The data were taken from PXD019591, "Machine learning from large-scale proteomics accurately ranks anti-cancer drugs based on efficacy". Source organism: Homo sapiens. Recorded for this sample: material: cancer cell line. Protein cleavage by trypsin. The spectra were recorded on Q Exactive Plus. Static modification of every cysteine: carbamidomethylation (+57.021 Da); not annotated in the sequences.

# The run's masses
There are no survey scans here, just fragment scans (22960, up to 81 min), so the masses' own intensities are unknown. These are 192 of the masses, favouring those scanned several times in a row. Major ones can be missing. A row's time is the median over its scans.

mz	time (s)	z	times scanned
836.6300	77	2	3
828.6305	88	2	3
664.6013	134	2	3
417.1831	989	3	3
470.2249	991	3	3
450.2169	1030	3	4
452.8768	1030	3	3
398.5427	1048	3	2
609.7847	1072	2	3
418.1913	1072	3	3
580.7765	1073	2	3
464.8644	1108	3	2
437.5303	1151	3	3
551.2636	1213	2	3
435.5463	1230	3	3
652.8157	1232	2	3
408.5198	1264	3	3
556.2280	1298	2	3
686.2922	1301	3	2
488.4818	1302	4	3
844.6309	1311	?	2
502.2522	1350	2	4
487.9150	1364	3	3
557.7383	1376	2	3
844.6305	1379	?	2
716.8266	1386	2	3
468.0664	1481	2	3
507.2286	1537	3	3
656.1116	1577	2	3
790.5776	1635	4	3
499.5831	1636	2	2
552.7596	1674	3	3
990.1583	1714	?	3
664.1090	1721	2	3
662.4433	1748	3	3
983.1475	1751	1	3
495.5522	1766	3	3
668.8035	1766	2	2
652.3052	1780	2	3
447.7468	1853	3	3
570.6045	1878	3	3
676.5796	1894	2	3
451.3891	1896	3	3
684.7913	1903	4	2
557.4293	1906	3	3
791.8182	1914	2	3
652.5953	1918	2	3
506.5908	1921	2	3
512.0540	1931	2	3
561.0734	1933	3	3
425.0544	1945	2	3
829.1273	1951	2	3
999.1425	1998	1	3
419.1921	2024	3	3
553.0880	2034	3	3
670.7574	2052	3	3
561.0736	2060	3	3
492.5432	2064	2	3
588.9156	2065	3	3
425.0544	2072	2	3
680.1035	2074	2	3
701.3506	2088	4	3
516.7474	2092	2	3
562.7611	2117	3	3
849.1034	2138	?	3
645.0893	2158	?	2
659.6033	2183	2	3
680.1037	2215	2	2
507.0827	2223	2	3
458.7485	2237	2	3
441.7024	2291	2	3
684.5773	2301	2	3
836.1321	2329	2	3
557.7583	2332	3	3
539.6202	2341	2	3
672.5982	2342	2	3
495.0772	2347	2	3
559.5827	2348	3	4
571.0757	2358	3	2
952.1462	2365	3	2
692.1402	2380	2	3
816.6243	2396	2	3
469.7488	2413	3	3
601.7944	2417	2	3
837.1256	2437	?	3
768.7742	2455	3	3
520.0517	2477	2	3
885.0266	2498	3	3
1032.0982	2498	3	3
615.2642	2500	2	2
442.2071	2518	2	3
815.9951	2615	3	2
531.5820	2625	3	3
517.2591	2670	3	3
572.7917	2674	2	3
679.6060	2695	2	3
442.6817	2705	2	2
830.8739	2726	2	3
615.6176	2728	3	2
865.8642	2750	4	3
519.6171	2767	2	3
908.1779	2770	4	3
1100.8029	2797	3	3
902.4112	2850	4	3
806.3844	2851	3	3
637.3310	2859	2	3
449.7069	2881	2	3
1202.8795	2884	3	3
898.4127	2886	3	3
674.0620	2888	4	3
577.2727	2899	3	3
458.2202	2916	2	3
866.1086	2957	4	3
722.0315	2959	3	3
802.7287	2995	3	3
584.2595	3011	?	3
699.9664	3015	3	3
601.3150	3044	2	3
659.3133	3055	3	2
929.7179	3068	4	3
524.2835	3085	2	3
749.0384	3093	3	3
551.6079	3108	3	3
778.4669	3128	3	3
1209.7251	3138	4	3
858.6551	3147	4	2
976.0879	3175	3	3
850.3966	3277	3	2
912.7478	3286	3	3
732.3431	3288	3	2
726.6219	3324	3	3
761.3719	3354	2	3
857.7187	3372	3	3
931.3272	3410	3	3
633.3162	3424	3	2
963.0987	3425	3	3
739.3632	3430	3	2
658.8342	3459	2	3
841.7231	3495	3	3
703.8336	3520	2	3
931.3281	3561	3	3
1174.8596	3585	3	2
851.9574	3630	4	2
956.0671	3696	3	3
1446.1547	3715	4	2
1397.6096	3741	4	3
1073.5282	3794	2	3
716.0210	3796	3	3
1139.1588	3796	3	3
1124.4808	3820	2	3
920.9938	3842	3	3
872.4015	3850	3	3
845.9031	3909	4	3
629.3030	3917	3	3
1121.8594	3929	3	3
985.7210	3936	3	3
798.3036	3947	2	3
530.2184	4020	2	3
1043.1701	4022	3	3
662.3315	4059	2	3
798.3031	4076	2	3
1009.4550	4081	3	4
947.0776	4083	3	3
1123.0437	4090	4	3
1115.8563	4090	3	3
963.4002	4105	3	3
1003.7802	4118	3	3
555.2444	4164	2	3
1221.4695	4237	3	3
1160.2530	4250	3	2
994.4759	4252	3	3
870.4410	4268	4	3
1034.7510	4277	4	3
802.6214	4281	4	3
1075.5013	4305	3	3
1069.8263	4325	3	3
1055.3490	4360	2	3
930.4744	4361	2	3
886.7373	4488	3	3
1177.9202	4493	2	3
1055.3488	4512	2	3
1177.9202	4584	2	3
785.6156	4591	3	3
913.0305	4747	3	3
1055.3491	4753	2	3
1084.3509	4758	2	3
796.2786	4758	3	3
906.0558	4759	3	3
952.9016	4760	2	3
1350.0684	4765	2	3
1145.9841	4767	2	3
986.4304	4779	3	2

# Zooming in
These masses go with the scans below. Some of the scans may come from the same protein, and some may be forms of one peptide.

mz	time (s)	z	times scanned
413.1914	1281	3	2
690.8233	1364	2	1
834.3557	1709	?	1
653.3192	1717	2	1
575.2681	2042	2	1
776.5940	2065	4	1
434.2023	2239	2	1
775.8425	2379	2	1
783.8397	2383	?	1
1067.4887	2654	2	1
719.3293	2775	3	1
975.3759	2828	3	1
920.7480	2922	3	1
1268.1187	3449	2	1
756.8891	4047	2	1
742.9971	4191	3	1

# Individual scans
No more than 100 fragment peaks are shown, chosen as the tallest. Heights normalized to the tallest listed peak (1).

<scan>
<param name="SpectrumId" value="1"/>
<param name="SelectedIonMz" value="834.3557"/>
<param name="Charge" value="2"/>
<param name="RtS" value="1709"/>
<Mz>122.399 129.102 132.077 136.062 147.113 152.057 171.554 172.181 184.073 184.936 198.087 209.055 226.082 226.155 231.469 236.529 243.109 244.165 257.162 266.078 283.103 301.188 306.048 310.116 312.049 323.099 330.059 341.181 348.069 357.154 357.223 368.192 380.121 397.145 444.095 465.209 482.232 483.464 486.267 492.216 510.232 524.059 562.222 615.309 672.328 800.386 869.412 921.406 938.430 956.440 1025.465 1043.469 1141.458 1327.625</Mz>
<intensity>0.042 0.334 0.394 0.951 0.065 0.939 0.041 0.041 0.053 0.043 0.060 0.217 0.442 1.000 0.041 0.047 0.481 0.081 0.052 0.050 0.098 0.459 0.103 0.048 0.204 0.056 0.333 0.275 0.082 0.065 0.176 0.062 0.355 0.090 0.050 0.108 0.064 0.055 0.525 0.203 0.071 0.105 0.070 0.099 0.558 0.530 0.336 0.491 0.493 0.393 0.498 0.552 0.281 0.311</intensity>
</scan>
Sequence: NQGGGLSSS[Phospho]GAGEGQGPK (confidence 90%); else NQGGGLSS[Phospho]SGAGEGQGPK (confidence 10%)
The fragments leave the site open.
Source protein: Bifunctional glutamate/proline--tRNA ligase (EPRS1, P07814)
Interpreted peaks for the leading candidate:
- y1-H2O, 129.102
- y1, 147.113
- b2-NH3, 226.082
- y2-H2O, 226.155
- b2, 243.109
- y2, 244.165
- b3-NH3, 283.103
- y3, 301.188
- b4, 357.154
- b5-NH3, 397.145
- y5, 486.267
- b6-NH3, 510.232
- y12-H2O++, 562.222
- y6, 615.309
- y7, 672.328
- y9, 800.386
- y10-H3PO4, 869.412
- y11-H3PO4, 956.440
- y12-H3PO4, 1043.469
- y12, 1141.458
- y16-H3PO4, 1327.625

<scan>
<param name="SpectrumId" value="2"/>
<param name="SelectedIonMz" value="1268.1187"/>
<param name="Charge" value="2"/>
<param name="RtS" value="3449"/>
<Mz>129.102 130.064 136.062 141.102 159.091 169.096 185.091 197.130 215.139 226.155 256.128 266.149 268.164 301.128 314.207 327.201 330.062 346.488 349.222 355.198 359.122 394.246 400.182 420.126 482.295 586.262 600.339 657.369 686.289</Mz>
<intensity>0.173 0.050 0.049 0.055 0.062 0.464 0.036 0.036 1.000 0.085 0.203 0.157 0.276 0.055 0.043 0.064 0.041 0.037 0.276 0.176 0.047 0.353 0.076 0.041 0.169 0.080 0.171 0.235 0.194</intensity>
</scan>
Sequence: KPPAPPSPVQSQS[Phospho]PSTNWSPAVPV (confidence 20%); else KPPAPPS[Phospho]PVQSQSPSTNWSPAVPV (confidence 20%); else KPPAPPSPVQSQSPSTNWS[Phospho]PAVPV (confidence 10%)
The fragments leave the site open.
Source protein: Serine/arginine repetitive matrix protein 1 (SRRM1, Q8IYB3), if the peptide is right
Interpreted peaks for the leading candidate:
- internal-PA-CO, 141.102
- Imm-W, 159.091
- internal-PA, 169.096
- internal-PS, 185.091
- y2-H2O, 197.130
- y2, 215.139
- b2, 226.155
- internal-SPA, 256.128
- internal-PPA, 266.149
- internal-PAV, 268.164
- internal-NW, 301.128
- y3, 314.207
- internal-SPAV, 355.198
- b4, 394.246
- internal-PSTN, 400.182
- y5, 482.295
- internal-PSTNW, 586.262
- b7-H2O, 657.369

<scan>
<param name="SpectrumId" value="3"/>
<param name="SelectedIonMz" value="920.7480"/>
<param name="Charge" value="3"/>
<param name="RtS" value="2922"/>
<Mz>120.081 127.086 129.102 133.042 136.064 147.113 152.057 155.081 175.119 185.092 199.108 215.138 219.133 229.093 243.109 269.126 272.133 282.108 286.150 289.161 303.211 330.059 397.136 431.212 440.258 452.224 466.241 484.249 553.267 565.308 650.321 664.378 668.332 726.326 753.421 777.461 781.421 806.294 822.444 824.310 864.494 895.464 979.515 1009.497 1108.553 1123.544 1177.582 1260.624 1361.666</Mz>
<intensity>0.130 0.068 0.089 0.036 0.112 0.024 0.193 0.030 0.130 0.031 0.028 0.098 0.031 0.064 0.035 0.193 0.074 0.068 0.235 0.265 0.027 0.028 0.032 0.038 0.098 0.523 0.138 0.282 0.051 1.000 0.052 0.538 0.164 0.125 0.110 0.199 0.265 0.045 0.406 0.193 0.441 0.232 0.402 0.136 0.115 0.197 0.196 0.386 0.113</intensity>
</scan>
Sequence: ERPTPSLNNNCTTS[Phospho]EDSLVLYNR (confidence 75%); else ERPTPSLNNNCT[Phospho]TSEDSLVLYNR (confidence 15%); else ERPTPSLNNNCTT[Phospho]SEDSLVLYNR (confidence 10%)
The fragments leave the site open.
Source protein: Bifunctional glutamate/proline--tRNA ligase (EPRS1, P07814)
Interpreted peaks for the leading candidate:
- Imm-C(cam), 133.042
- y1, 175.119
- internal-PS, 185.092
- internal-PT, 199.108
- internal-NN, 229.093
- b2-NH3, 269.126
- y2-NH3, 272.133
- b2, 286.150
- y2, 289.161
- y3, 452.224
- b4-H2O, 466.241
- b4, 484.249
- b10-H2O++, 553.267
- y4, 565.308
- b6-H2O, 650.321
- y5, 664.378
- b6, 668.332
- a7, 753.421
- y6, 777.461
- b7, 781.421
- y7, 864.494
- b8, 895.464
- y8, 979.515
- b9, 1009.497
- y9, 1108.553
- b10, 1123.544
- y10-H3PO4, 1177.582

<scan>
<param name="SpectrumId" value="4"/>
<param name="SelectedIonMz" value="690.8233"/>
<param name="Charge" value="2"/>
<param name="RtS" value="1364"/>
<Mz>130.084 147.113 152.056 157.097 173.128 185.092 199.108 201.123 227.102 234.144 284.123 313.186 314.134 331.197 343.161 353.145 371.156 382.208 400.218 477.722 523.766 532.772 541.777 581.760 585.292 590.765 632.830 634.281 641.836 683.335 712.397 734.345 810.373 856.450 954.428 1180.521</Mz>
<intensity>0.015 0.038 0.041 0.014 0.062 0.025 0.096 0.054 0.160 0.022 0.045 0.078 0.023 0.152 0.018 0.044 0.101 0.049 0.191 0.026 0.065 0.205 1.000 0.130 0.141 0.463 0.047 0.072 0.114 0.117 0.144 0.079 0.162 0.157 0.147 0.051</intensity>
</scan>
Sequence: LSPEGSPSKS[Phospho]PSK (confidence 98%)
Source protein: Gamma-adducin (ADD3, Q9UEY8)
Interpreted peaks:
- y1-NH3, 130.084
- y1, 147.113
- internal-SP-CO, 157.097
- a2, 173.128
- internal-SP, 185.092
- internal-PE-CO, 199.108
- b2, 201.123
- internal-PE, 227.102
- y2, 234.144
- internal-PEG, 284.123
- y3-H2O, 313.186
- internal-SPE, 314.134
- y3, 331.197
- internal-SPEG, 371.156
- y4-H3PO4, 400.218
- y9++, 477.722
- y11-H3PO4++, 541.777
- y11-H2O++, 581.760
- y12-H3PO4++, 585.292
- y11++, 590.765
- y12++, 634.281
- p-H3PO4++, 641.836
- y7-H3PO4, 712.397
- y7, 810.373
- y9-H3PO4, 856.450
- y9, 954.428
- y11, 1180.521

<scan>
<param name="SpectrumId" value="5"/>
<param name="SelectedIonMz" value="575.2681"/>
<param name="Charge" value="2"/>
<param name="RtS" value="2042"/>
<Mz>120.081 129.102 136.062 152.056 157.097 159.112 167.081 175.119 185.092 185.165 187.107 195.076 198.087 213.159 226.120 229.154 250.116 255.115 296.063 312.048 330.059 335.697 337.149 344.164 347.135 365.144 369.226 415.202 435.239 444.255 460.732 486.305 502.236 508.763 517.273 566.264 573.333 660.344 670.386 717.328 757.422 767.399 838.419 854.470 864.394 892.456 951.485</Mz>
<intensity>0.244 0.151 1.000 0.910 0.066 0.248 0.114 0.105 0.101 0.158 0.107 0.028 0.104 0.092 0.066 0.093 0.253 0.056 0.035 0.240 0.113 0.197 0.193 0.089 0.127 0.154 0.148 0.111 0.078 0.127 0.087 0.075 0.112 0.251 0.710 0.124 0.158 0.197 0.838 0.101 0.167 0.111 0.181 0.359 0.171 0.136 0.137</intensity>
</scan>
Sequence: QS[Phospho]PSPSTRPI (confidence 99%)
Source protein: Serine/arginine repetitive matrix protein 1 (SRRM1, Q8IYB3)
Interpreted peaks:
- b2-H3PO4, 198.087
- y2, 229.154
- b2, 296.063
- y6++, 335.697
- b9-H3PO4++, 460.732
- y4, 486.305
- y9-H2O++, 502.236
- p-H2O++, 566.264
- y5, 573.333
- y6, 670.386
- y7, 757.422
- y8, 854.470

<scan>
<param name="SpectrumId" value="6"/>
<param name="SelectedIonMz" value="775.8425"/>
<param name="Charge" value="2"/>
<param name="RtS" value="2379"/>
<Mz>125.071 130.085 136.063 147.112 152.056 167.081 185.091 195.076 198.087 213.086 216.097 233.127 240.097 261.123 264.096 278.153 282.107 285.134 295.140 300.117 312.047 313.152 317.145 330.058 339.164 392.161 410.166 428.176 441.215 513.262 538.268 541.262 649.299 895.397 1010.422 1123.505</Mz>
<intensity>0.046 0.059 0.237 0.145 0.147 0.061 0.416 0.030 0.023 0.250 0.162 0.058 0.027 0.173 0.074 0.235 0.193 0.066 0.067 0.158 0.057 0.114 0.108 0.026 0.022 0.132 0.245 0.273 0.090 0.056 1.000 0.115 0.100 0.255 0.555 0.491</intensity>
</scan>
Sequence: DPSQIDNNEPYMK (confidence 99%)
Source protein: Eukaryotic translation initiation factor 3 subunit I (EIF3I, Q13347)
Interpreted peaks:
- y1-NH3, 130.085
- y1, 147.112
- a2, 185.091
- b2-H2O, 195.076
- internal-SQ-H2O, 198.087
- b2, 213.086
- internal-SQ, 216.097
- y2-NH3, 261.123
- y2, 278.153
- b3-H2O, 282.107
- internal-PSQ-H2O, 295.140
- b3, 300.117
- internal-PSQ, 313.152
- internal-PYM, 392.161
- b4-H2O, 410.166
- b4, 428.176
- y3, 441.215
- a5, 513.262
- y4, 538.268
- b5, 541.262
- y5-H2O, 649.299
- y7, 895.397
- y8, 1010.422
- y9, 1123.505

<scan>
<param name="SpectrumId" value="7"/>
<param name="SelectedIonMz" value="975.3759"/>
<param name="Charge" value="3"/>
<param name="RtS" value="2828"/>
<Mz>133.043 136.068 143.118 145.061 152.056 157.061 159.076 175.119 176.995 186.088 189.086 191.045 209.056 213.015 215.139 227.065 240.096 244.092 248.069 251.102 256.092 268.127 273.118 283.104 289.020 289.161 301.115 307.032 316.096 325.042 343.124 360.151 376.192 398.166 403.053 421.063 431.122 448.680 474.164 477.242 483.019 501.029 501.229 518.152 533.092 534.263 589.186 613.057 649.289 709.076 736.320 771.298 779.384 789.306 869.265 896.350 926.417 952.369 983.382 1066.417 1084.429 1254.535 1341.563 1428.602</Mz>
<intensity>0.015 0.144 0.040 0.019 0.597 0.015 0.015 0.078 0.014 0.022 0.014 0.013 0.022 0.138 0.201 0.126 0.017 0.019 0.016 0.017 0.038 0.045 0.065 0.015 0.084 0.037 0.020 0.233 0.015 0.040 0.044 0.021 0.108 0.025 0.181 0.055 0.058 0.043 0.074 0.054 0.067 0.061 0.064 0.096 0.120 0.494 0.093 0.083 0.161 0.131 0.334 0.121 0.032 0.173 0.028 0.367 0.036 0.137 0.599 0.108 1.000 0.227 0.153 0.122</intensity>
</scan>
Sequence: ASDS[Phospho]MDSLYSGQSSSSGITSCSDGTSNR (confidence 75%); else ASDSMDS[Phospho]LYSGQSSSSGITSCSDGTSNR (confidence 15%); else AS[Phospho]DSMDSLYSGQSSSSGITSCSDGTSNR (confidence 10%)
The fragments leave the site open.
Source protein: SAM domain-containing protein SAMSN-1 (SAMSN1, Q9NSI8)
Interpreted peaks for the leading candidate:
- Imm-C(cam), 133.043
- internal-SG, 145.061
- b2, 159.076
- y1, 175.119
- internal-GQ, 186.088
- internal-TS, 189.086
- internal-IT, 215.139
- internal-SC, 248.069
- internal-YS, 251.102
- b3-H2O, 256.092
- internal-SGQ, 273.118
- y2, 289.161
- b4-H3PO4, 343.124
- y7-NH3++, 360.151
- y3, 376.192
- y8++, 448.680
- b5-H3PO4, 474.164
- y4, 477.242
- y5, 534.263
- b6-H3PO4, 589.186
- y6, 649.289
- y7, 736.320
- b8-H3PO4, 789.306
- b8-H2O, 869.265
- y8, 896.350
- b9-H3PO4, 952.369
- y9, 983.382
- y10-H2O, 1066.417
- y10, 1084.429
- y12, 1254.535
- y13, 1341.563
- y14, 1428.602

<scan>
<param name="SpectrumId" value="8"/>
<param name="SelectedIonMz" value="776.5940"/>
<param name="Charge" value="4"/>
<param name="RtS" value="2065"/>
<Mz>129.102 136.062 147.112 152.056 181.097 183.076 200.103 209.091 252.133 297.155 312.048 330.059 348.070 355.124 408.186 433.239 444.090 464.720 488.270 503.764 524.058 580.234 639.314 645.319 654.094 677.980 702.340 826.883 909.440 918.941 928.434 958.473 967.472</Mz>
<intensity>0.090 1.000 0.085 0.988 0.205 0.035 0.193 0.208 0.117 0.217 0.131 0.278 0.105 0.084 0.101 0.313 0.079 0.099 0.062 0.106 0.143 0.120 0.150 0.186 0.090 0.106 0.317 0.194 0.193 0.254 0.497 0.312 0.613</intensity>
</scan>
Sequence: EPAQGDLGCGSPPHRPPAPSS[Phospho]PEGPDTGQK (confidence 45%); else EPAQGDLGCGSPPHRPPAPS[Phospho]SPEGPDTGQK (confidence 15%)
The fragments leave the site open.
Source protein: Isoform 2 of Oxidation resistance protein 1 (OXR1, Q8N573-2), if the peptide is right
Interpreted peaks for the leading candidate:
- y1-H2O, 129.102
- y1, 147.112
- b2-H2O, 209.091
- internal-PAQ, 297.155
- b4-H2O, 408.186
- y4, 433.239
- y9++, 464.720
- internal-PPHR, 488.270
- b6-H2O, 580.234
- y6, 645.319
- y19+++, 677.980
- y7, 702.340
- y9, 928.434
- y19-H3PO4++, 967.472

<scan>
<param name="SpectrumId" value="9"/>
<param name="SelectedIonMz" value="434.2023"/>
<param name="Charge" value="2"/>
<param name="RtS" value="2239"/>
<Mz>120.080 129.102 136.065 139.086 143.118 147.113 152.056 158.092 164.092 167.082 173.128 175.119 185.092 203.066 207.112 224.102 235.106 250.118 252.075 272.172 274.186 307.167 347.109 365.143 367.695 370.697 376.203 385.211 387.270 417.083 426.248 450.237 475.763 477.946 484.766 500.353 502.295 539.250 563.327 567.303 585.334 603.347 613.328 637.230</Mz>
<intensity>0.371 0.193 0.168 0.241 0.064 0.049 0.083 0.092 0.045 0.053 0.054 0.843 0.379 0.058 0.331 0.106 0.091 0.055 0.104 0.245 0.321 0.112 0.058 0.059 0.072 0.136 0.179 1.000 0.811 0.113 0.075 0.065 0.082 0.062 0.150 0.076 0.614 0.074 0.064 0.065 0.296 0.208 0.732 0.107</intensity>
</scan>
Sequence: S[Phospho]PTDLVR (confidence 98%)
Source protein: Zinc finger and SCAN domain-containing protein 5A (ZSCAN5A, Q9BUG6)
Interpreted peaks:
- y1-NH3, 158.092
- b2-H3PO4, 167.082
- y1, 175.119
- y2, 274.186
- p-H3PO4++, 385.211
- y3, 387.270
- y4, 502.295
- y5-H2O, 585.334
- y5, 603.347

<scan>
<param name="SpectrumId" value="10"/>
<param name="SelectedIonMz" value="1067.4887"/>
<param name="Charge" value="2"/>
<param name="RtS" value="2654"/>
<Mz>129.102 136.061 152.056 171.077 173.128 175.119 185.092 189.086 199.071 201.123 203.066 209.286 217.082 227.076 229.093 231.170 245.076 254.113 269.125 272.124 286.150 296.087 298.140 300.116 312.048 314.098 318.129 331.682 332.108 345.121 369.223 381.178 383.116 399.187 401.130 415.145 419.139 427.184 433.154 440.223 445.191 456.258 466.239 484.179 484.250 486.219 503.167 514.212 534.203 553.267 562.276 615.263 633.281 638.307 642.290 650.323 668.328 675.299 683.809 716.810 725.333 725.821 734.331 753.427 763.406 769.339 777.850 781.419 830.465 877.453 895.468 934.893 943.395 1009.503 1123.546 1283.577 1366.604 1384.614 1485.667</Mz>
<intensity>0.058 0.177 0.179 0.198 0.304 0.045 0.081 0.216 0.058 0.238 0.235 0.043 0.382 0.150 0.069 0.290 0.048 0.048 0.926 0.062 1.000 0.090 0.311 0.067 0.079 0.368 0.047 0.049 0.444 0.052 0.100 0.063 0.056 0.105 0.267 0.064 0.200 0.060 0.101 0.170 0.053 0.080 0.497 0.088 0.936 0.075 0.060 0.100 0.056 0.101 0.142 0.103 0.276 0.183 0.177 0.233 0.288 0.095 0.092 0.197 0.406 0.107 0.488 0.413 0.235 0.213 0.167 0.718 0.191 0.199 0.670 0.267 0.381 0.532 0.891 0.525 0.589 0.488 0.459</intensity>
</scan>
Sequence: ERPTPSLNNNCTTSEDSLV (confidence 99%)
Source protein: Bifunctional glutamate/proline--tRNA ligase (EPRS1, P07814)
Interpreted peaks:
- internal-TS-H2O, 171.077
- internal-SL-CO, 173.128
- internal-PS, 185.092
- internal-TS, 189.086
- internal-SE-H2O, 199.071
- internal-SL, 201.123
- internal-DS, 203.066
- internal-SE, 217.082
- internal-NN, 229.093
- y2, 231.170
- internal-ED, 245.076
- b2-NH3, 269.125
- b2, 286.150
- internal-TSE-H2O, 300.116
- internal-SED-H2O, 314.098
- internal-TSE, 318.129
- internal-SED, 332.108
- internal-SEDS, 419.139
- internal-TSED, 433.154
- internal-EDSL, 445.191
- a4, 456.258
- b4-H2O, 466.239
- b4, 484.250
- internal-NNNC, 503.167
- b10-H2O++, 553.267
- y5, 562.276
- b11-H2O++, 633.281
- b11++, 642.290
- b6-H2O, 650.323
- b6, 668.328
- b12-H2O++, 683.809
- b13-H2O++, 734.331
- a7, 753.427
- b7-H2O, 763.406
- b14-H2O++, 777.850
- b7, 781.419
- b8-H2O, 877.453
- b8, 895.468
- b17-H2O++, 943.395
- b9, 1009.503
- b10, 1123.546
- b11, 1283.577
- b12-H2O, 1366.604
- b12, 1384.614
- b13, 1485.667

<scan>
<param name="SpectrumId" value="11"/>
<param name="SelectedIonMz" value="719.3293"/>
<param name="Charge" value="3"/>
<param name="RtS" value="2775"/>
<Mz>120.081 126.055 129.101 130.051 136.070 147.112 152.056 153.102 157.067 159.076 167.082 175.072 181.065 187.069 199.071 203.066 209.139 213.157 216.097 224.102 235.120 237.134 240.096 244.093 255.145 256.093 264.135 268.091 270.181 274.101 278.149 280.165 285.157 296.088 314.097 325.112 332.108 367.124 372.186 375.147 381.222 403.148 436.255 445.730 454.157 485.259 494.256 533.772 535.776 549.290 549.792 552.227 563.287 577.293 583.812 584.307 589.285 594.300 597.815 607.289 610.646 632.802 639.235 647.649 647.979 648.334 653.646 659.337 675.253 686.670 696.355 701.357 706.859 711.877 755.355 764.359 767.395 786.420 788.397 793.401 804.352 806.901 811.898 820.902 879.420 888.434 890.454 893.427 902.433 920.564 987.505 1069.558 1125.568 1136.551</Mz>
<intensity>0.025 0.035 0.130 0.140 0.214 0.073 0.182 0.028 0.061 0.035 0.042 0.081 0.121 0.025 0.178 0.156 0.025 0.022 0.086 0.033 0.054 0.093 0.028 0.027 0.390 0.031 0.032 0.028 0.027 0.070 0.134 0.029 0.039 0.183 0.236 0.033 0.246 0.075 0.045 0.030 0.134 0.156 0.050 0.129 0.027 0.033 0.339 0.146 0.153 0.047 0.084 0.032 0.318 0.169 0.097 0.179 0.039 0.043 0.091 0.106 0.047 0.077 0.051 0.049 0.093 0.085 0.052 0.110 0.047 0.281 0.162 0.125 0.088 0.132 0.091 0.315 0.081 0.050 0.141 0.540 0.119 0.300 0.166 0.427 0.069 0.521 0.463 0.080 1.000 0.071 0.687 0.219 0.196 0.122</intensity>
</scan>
Sequence: [Acetyl]-SSDASQGVITT[Phospho]PPPPSMPHK (confidence 95%)
Source protein: Gamma-adducin (ADD3, Q9UEY8)
Interpreted peaks:
- y1-H2O, 129.101
- b1, 130.051
- y1, 147.112
- b2-H2O, 199.071
- internal-SDA-H2O, 256.093
- internal-GVI, 270.181
- internal-SDA, 274.101
- internal-QGV, 285.157
- b3-H2O, 314.097
- b3, 332.108
- internal-SQGV, 372.186
- a4, 375.147
- y3, 381.222
- b4, 403.148
- y8++, 445.730
- y9++, 494.256
- y10-H3PO4++, 535.776
- internal-PPPPSM, 607.289
- b7, 675.253
- p-H3PO4+++, 686.670
- y7, 793.401
- y8, 890.454
- y9, 987.505

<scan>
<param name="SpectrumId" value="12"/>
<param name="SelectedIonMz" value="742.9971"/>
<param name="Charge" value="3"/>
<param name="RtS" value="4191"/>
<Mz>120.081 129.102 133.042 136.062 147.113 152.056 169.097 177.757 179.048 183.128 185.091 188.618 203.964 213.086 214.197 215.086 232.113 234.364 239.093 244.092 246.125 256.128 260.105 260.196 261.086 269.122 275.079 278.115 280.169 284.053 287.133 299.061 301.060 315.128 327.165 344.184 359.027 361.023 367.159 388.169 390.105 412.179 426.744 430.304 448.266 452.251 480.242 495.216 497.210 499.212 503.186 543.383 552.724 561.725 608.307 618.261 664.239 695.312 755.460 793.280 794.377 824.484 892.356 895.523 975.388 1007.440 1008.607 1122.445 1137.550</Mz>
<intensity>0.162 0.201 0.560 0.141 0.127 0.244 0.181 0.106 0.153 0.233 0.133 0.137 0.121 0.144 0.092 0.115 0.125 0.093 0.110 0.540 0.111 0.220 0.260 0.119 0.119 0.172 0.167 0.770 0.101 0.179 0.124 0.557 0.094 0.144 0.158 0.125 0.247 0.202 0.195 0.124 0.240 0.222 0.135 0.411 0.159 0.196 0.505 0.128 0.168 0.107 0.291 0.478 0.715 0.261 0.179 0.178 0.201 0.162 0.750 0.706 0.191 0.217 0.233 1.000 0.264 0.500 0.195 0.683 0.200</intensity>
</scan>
Sequence: NRS[Phospho]PEEVTELVLDNCLCV (confidence 90%)
Source protein: Acidic leucine-rich nuclear phosphoprotein 32 family member E (ANP32E, Q9BTT0)
Interpreted peaks:
- Imm-C(cam), 133.042
- y2-H2O, 260.105
- y2, 278.115
- internal-DNC, 390.105
- b8++, 497.210
- internal-LDNC, 503.186
- b9-H2O++, 552.724
- b9++, 561.725
- b10++, 618.261
- b5, 664.239
- b6-H3PO4, 695.312
- b6, 793.280
- b7-H3PO4, 794.377
- b7, 892.356
- b8-H2O, 975.388
- b9, 1122.445
- b10-H3PO4, 1137.550

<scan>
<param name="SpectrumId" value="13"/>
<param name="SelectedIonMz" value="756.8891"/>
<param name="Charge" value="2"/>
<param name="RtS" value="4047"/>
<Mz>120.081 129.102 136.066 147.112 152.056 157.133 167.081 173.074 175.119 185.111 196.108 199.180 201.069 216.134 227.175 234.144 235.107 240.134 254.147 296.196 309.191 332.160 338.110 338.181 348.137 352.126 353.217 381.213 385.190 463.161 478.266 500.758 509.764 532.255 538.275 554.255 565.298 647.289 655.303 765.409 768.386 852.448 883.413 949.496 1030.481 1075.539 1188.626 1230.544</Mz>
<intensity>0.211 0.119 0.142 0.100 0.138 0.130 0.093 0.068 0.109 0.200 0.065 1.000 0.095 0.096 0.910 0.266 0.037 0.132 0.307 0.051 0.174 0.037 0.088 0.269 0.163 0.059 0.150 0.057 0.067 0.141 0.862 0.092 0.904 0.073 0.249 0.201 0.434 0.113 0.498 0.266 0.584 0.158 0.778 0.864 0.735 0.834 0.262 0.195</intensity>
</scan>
Sequence: LLLGS[Phospho]PSSLSPFSK (confidence 99%)
Source protein: BCL11 transcription factor A (BCL11A, Q9H165)
Interpreted peaks:
- Imm-F, 120.081
- y1-H2O, 129.102
- y1, 147.112
- a2, 199.180
- y2-H2O, 216.134
- b2, 227.175
- y2, 234.144
- internal-FS, 235.107
- internal-SPF, 332.160
- internal-LGS[Phospho], 338.110
- y3, 381.213
- y4, 478.266
- y10-H3PO4++, 509.764
- y11-H3PO4++, 538.275
- y5, 565.298
- y7, 765.409
- y8, 852.448
- y9, 949.496
- y11-H3PO4, 1075.539
- y12-H3PO4, 1188.626

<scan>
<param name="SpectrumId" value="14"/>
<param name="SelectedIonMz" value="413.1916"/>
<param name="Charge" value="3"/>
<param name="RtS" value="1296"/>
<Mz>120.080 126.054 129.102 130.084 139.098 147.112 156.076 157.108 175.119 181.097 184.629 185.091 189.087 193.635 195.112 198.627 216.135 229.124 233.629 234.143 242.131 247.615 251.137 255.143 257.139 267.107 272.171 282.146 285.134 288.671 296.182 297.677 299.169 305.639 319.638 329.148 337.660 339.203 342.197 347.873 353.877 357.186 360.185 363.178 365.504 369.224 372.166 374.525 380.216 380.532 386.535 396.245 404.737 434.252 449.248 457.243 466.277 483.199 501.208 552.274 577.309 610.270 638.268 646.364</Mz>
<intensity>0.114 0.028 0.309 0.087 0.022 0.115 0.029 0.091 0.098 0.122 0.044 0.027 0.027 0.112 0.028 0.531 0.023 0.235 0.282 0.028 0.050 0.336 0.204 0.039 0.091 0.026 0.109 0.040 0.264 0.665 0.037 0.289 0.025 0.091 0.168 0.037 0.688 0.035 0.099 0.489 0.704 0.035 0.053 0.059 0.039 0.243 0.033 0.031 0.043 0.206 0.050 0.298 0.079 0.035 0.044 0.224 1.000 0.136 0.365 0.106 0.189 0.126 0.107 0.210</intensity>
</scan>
Sequence: RRT[Phospho]PT[Phospho]PPPR (confidence 99%)
Source protein: Serine/arginine repetitive matrix protein 1 (SRRM1, Q8IYB3)
Interpreted peaks:
- b2++, 157.108
- y1, 175.119
- b3-H3PO4++, 198.627
- b3++, 247.615
- y2-NH3, 255.143
- y2, 272.171
- b2-NH3, 296.182
- b5-H3PO4++, 337.660
- y3, 369.224
- p-H3PO4+++, 380.532
- b3-H3PO4, 396.245
- y4-NH3, 449.248
- y4, 466.277
- y6-H3PO4, 646.364

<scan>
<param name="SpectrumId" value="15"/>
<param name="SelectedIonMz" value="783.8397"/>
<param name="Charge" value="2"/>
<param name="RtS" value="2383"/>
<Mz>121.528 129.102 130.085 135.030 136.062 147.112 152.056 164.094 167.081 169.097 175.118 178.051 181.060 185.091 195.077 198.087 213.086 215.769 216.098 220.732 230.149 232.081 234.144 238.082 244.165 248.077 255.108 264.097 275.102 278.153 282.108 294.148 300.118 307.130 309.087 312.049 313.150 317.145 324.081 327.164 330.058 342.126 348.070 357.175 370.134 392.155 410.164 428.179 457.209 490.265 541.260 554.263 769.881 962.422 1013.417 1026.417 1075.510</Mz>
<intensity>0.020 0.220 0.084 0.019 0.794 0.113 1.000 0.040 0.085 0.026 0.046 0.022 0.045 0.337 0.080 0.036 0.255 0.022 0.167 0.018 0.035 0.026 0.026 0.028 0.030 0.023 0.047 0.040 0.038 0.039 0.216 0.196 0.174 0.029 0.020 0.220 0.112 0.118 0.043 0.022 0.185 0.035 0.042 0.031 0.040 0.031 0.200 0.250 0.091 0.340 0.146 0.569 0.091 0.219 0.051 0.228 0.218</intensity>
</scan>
Relative to scan 6, this peptide measures about 15.99 Da heavier. Recurring here: scan 6's b2, b3, b4, b5 and y1. Moved by the same mass: that scan's y2 to 294.148, y3 to 457.209, y4 to 554.263, y8 to 1026.417.
Sequence: DPSQIDNNEPYM[Oxidation]K (confidence 99%)
Source protein: Eukaryotic translation initiation factor 3 subunit I (EIF3I, Q13347)
Interpreted peaks:
- y1-H2O, 129.102
- y1-NH3, 130.085
- y1, 147.112
- a2, 185.091
- b2-H2O, 195.077
- b2, 213.086
- y2-CH4SO, 230.149
- b3-H2O, 282.108
- y2, 294.148
- b3, 300.118
- internal-PSQ, 313.150
- internal-QID, 357.175
- b4-H2O, 410.164
- b4, 428.179
- y3, 457.209
- y4-CH4SO, 490.265
- b5, 541.260
- y4, 554.263
- y8-CH4SO, 962.422
- b9, 1013.417
- y8, 1026.417
- y9-CH4SO, 1075.510

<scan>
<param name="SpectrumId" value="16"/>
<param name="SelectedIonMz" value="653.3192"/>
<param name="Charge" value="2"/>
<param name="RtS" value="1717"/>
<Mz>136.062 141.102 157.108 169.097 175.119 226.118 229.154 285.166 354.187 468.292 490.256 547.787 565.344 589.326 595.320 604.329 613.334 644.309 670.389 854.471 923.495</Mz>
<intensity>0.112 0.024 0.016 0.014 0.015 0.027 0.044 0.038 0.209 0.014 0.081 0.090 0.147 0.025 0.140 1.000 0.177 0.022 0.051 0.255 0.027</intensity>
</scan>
Relative to scan 5, the neutral mass is about 156.10 Da heavier. The peaks in common include scan 5's y2, y6 and y8.
Sequence: RQS[Phospho]PSPSTRPI (confidence 90%)
Source protein: Serine/arginine repetitive matrix protein 1 (SRRM1, Q8IYB3)
Interpreted peaks:
- y2, 229.154
- b2, 285.166
- b3-H3PO4, 354.187
- y4-H2O, 468.292
- b9-H3PO4++, 490.256
- p-H3PO4++, 604.329
- p-H2O++, 644.309
- y6, 670.389
- y8, 854.471
- y9-H3PO4, 923.495

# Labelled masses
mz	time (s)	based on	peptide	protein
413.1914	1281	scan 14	RRT[Phospho]PT[Phospho]PPPR	SRRM1
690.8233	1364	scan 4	LSPEGSPSKS[Phospho]PSK	ADD3
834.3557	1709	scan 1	NQGGGLSSS[Phospho]GAGEGQGPK (site uncertain)	EPRS1
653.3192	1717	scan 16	RQS[Phospho]PSPSTRPI	SRRM1
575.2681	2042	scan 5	QS[Phospho]PSPSTRPI	SRRM1
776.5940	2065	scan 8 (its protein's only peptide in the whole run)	EPAQGDLGCGSPPHRPPAPSS[Phospho]PEGPDTGQK (only a guess)	OXR1, if the peptide is right (rests on one peptide)
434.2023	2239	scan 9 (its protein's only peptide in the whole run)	S[Phospho]PTDLVR	ZSCAN5A (rests on one peptide)
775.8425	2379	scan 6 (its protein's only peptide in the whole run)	DPSQIDNNEPYMK	EIF3I (rests on one peptide)
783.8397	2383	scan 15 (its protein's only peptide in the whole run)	DPSQIDNNEPYM[Oxidation]K	EIF3I (rests on one peptide)
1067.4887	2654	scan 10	ERPTPSLNNNCTTSEDSLV	EPRS1
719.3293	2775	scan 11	[Acetyl]-SSDASQGVITT[Phospho]PPPPSMPHK	ADD3
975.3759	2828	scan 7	ASDS[Phospho]MDSLYSGQSSSSGITSCSDGTSNR (site uncertain)	SAMSN1
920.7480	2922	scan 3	ERPTPSLNNNCTTS[Phospho]EDSLVLYNR (site uncertain)	EPRS1
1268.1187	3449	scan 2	KPPAPPSPVQSQS[Phospho]PSTNWSPAVPV (only a guess)	SRRM1, if the peptide is right
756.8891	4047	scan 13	LLLGS[Phospho]PSSLSPFSK	BCL11A
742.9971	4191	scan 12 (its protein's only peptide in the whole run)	NRS[Phospho]PEEVTELVLDNCLCV	ANP32E (rests on one peptide)

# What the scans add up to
- Scans 1, 3 and 10: 3 peptides of Bifunctional glutamate/proline--tRNA ligase (EPRS1, P07814). These scans cover residues 734-756 and 992-1009 of its 1512 residues.
- Scans 4 and 11: 2 peptides of Gamma-adducin (ADD3, Q9UEY8). These scans cover residues 2-21 and 672-684 of its 706 residues.
- Scans 5, 14 and 16: 3 peptides of Serine/arginine repetitive matrix protein 1 (SRRM1, Q8IYB3). These scans cover residues 570-578 and 711-721 of its 904 residues. Scan 2 may belong here too.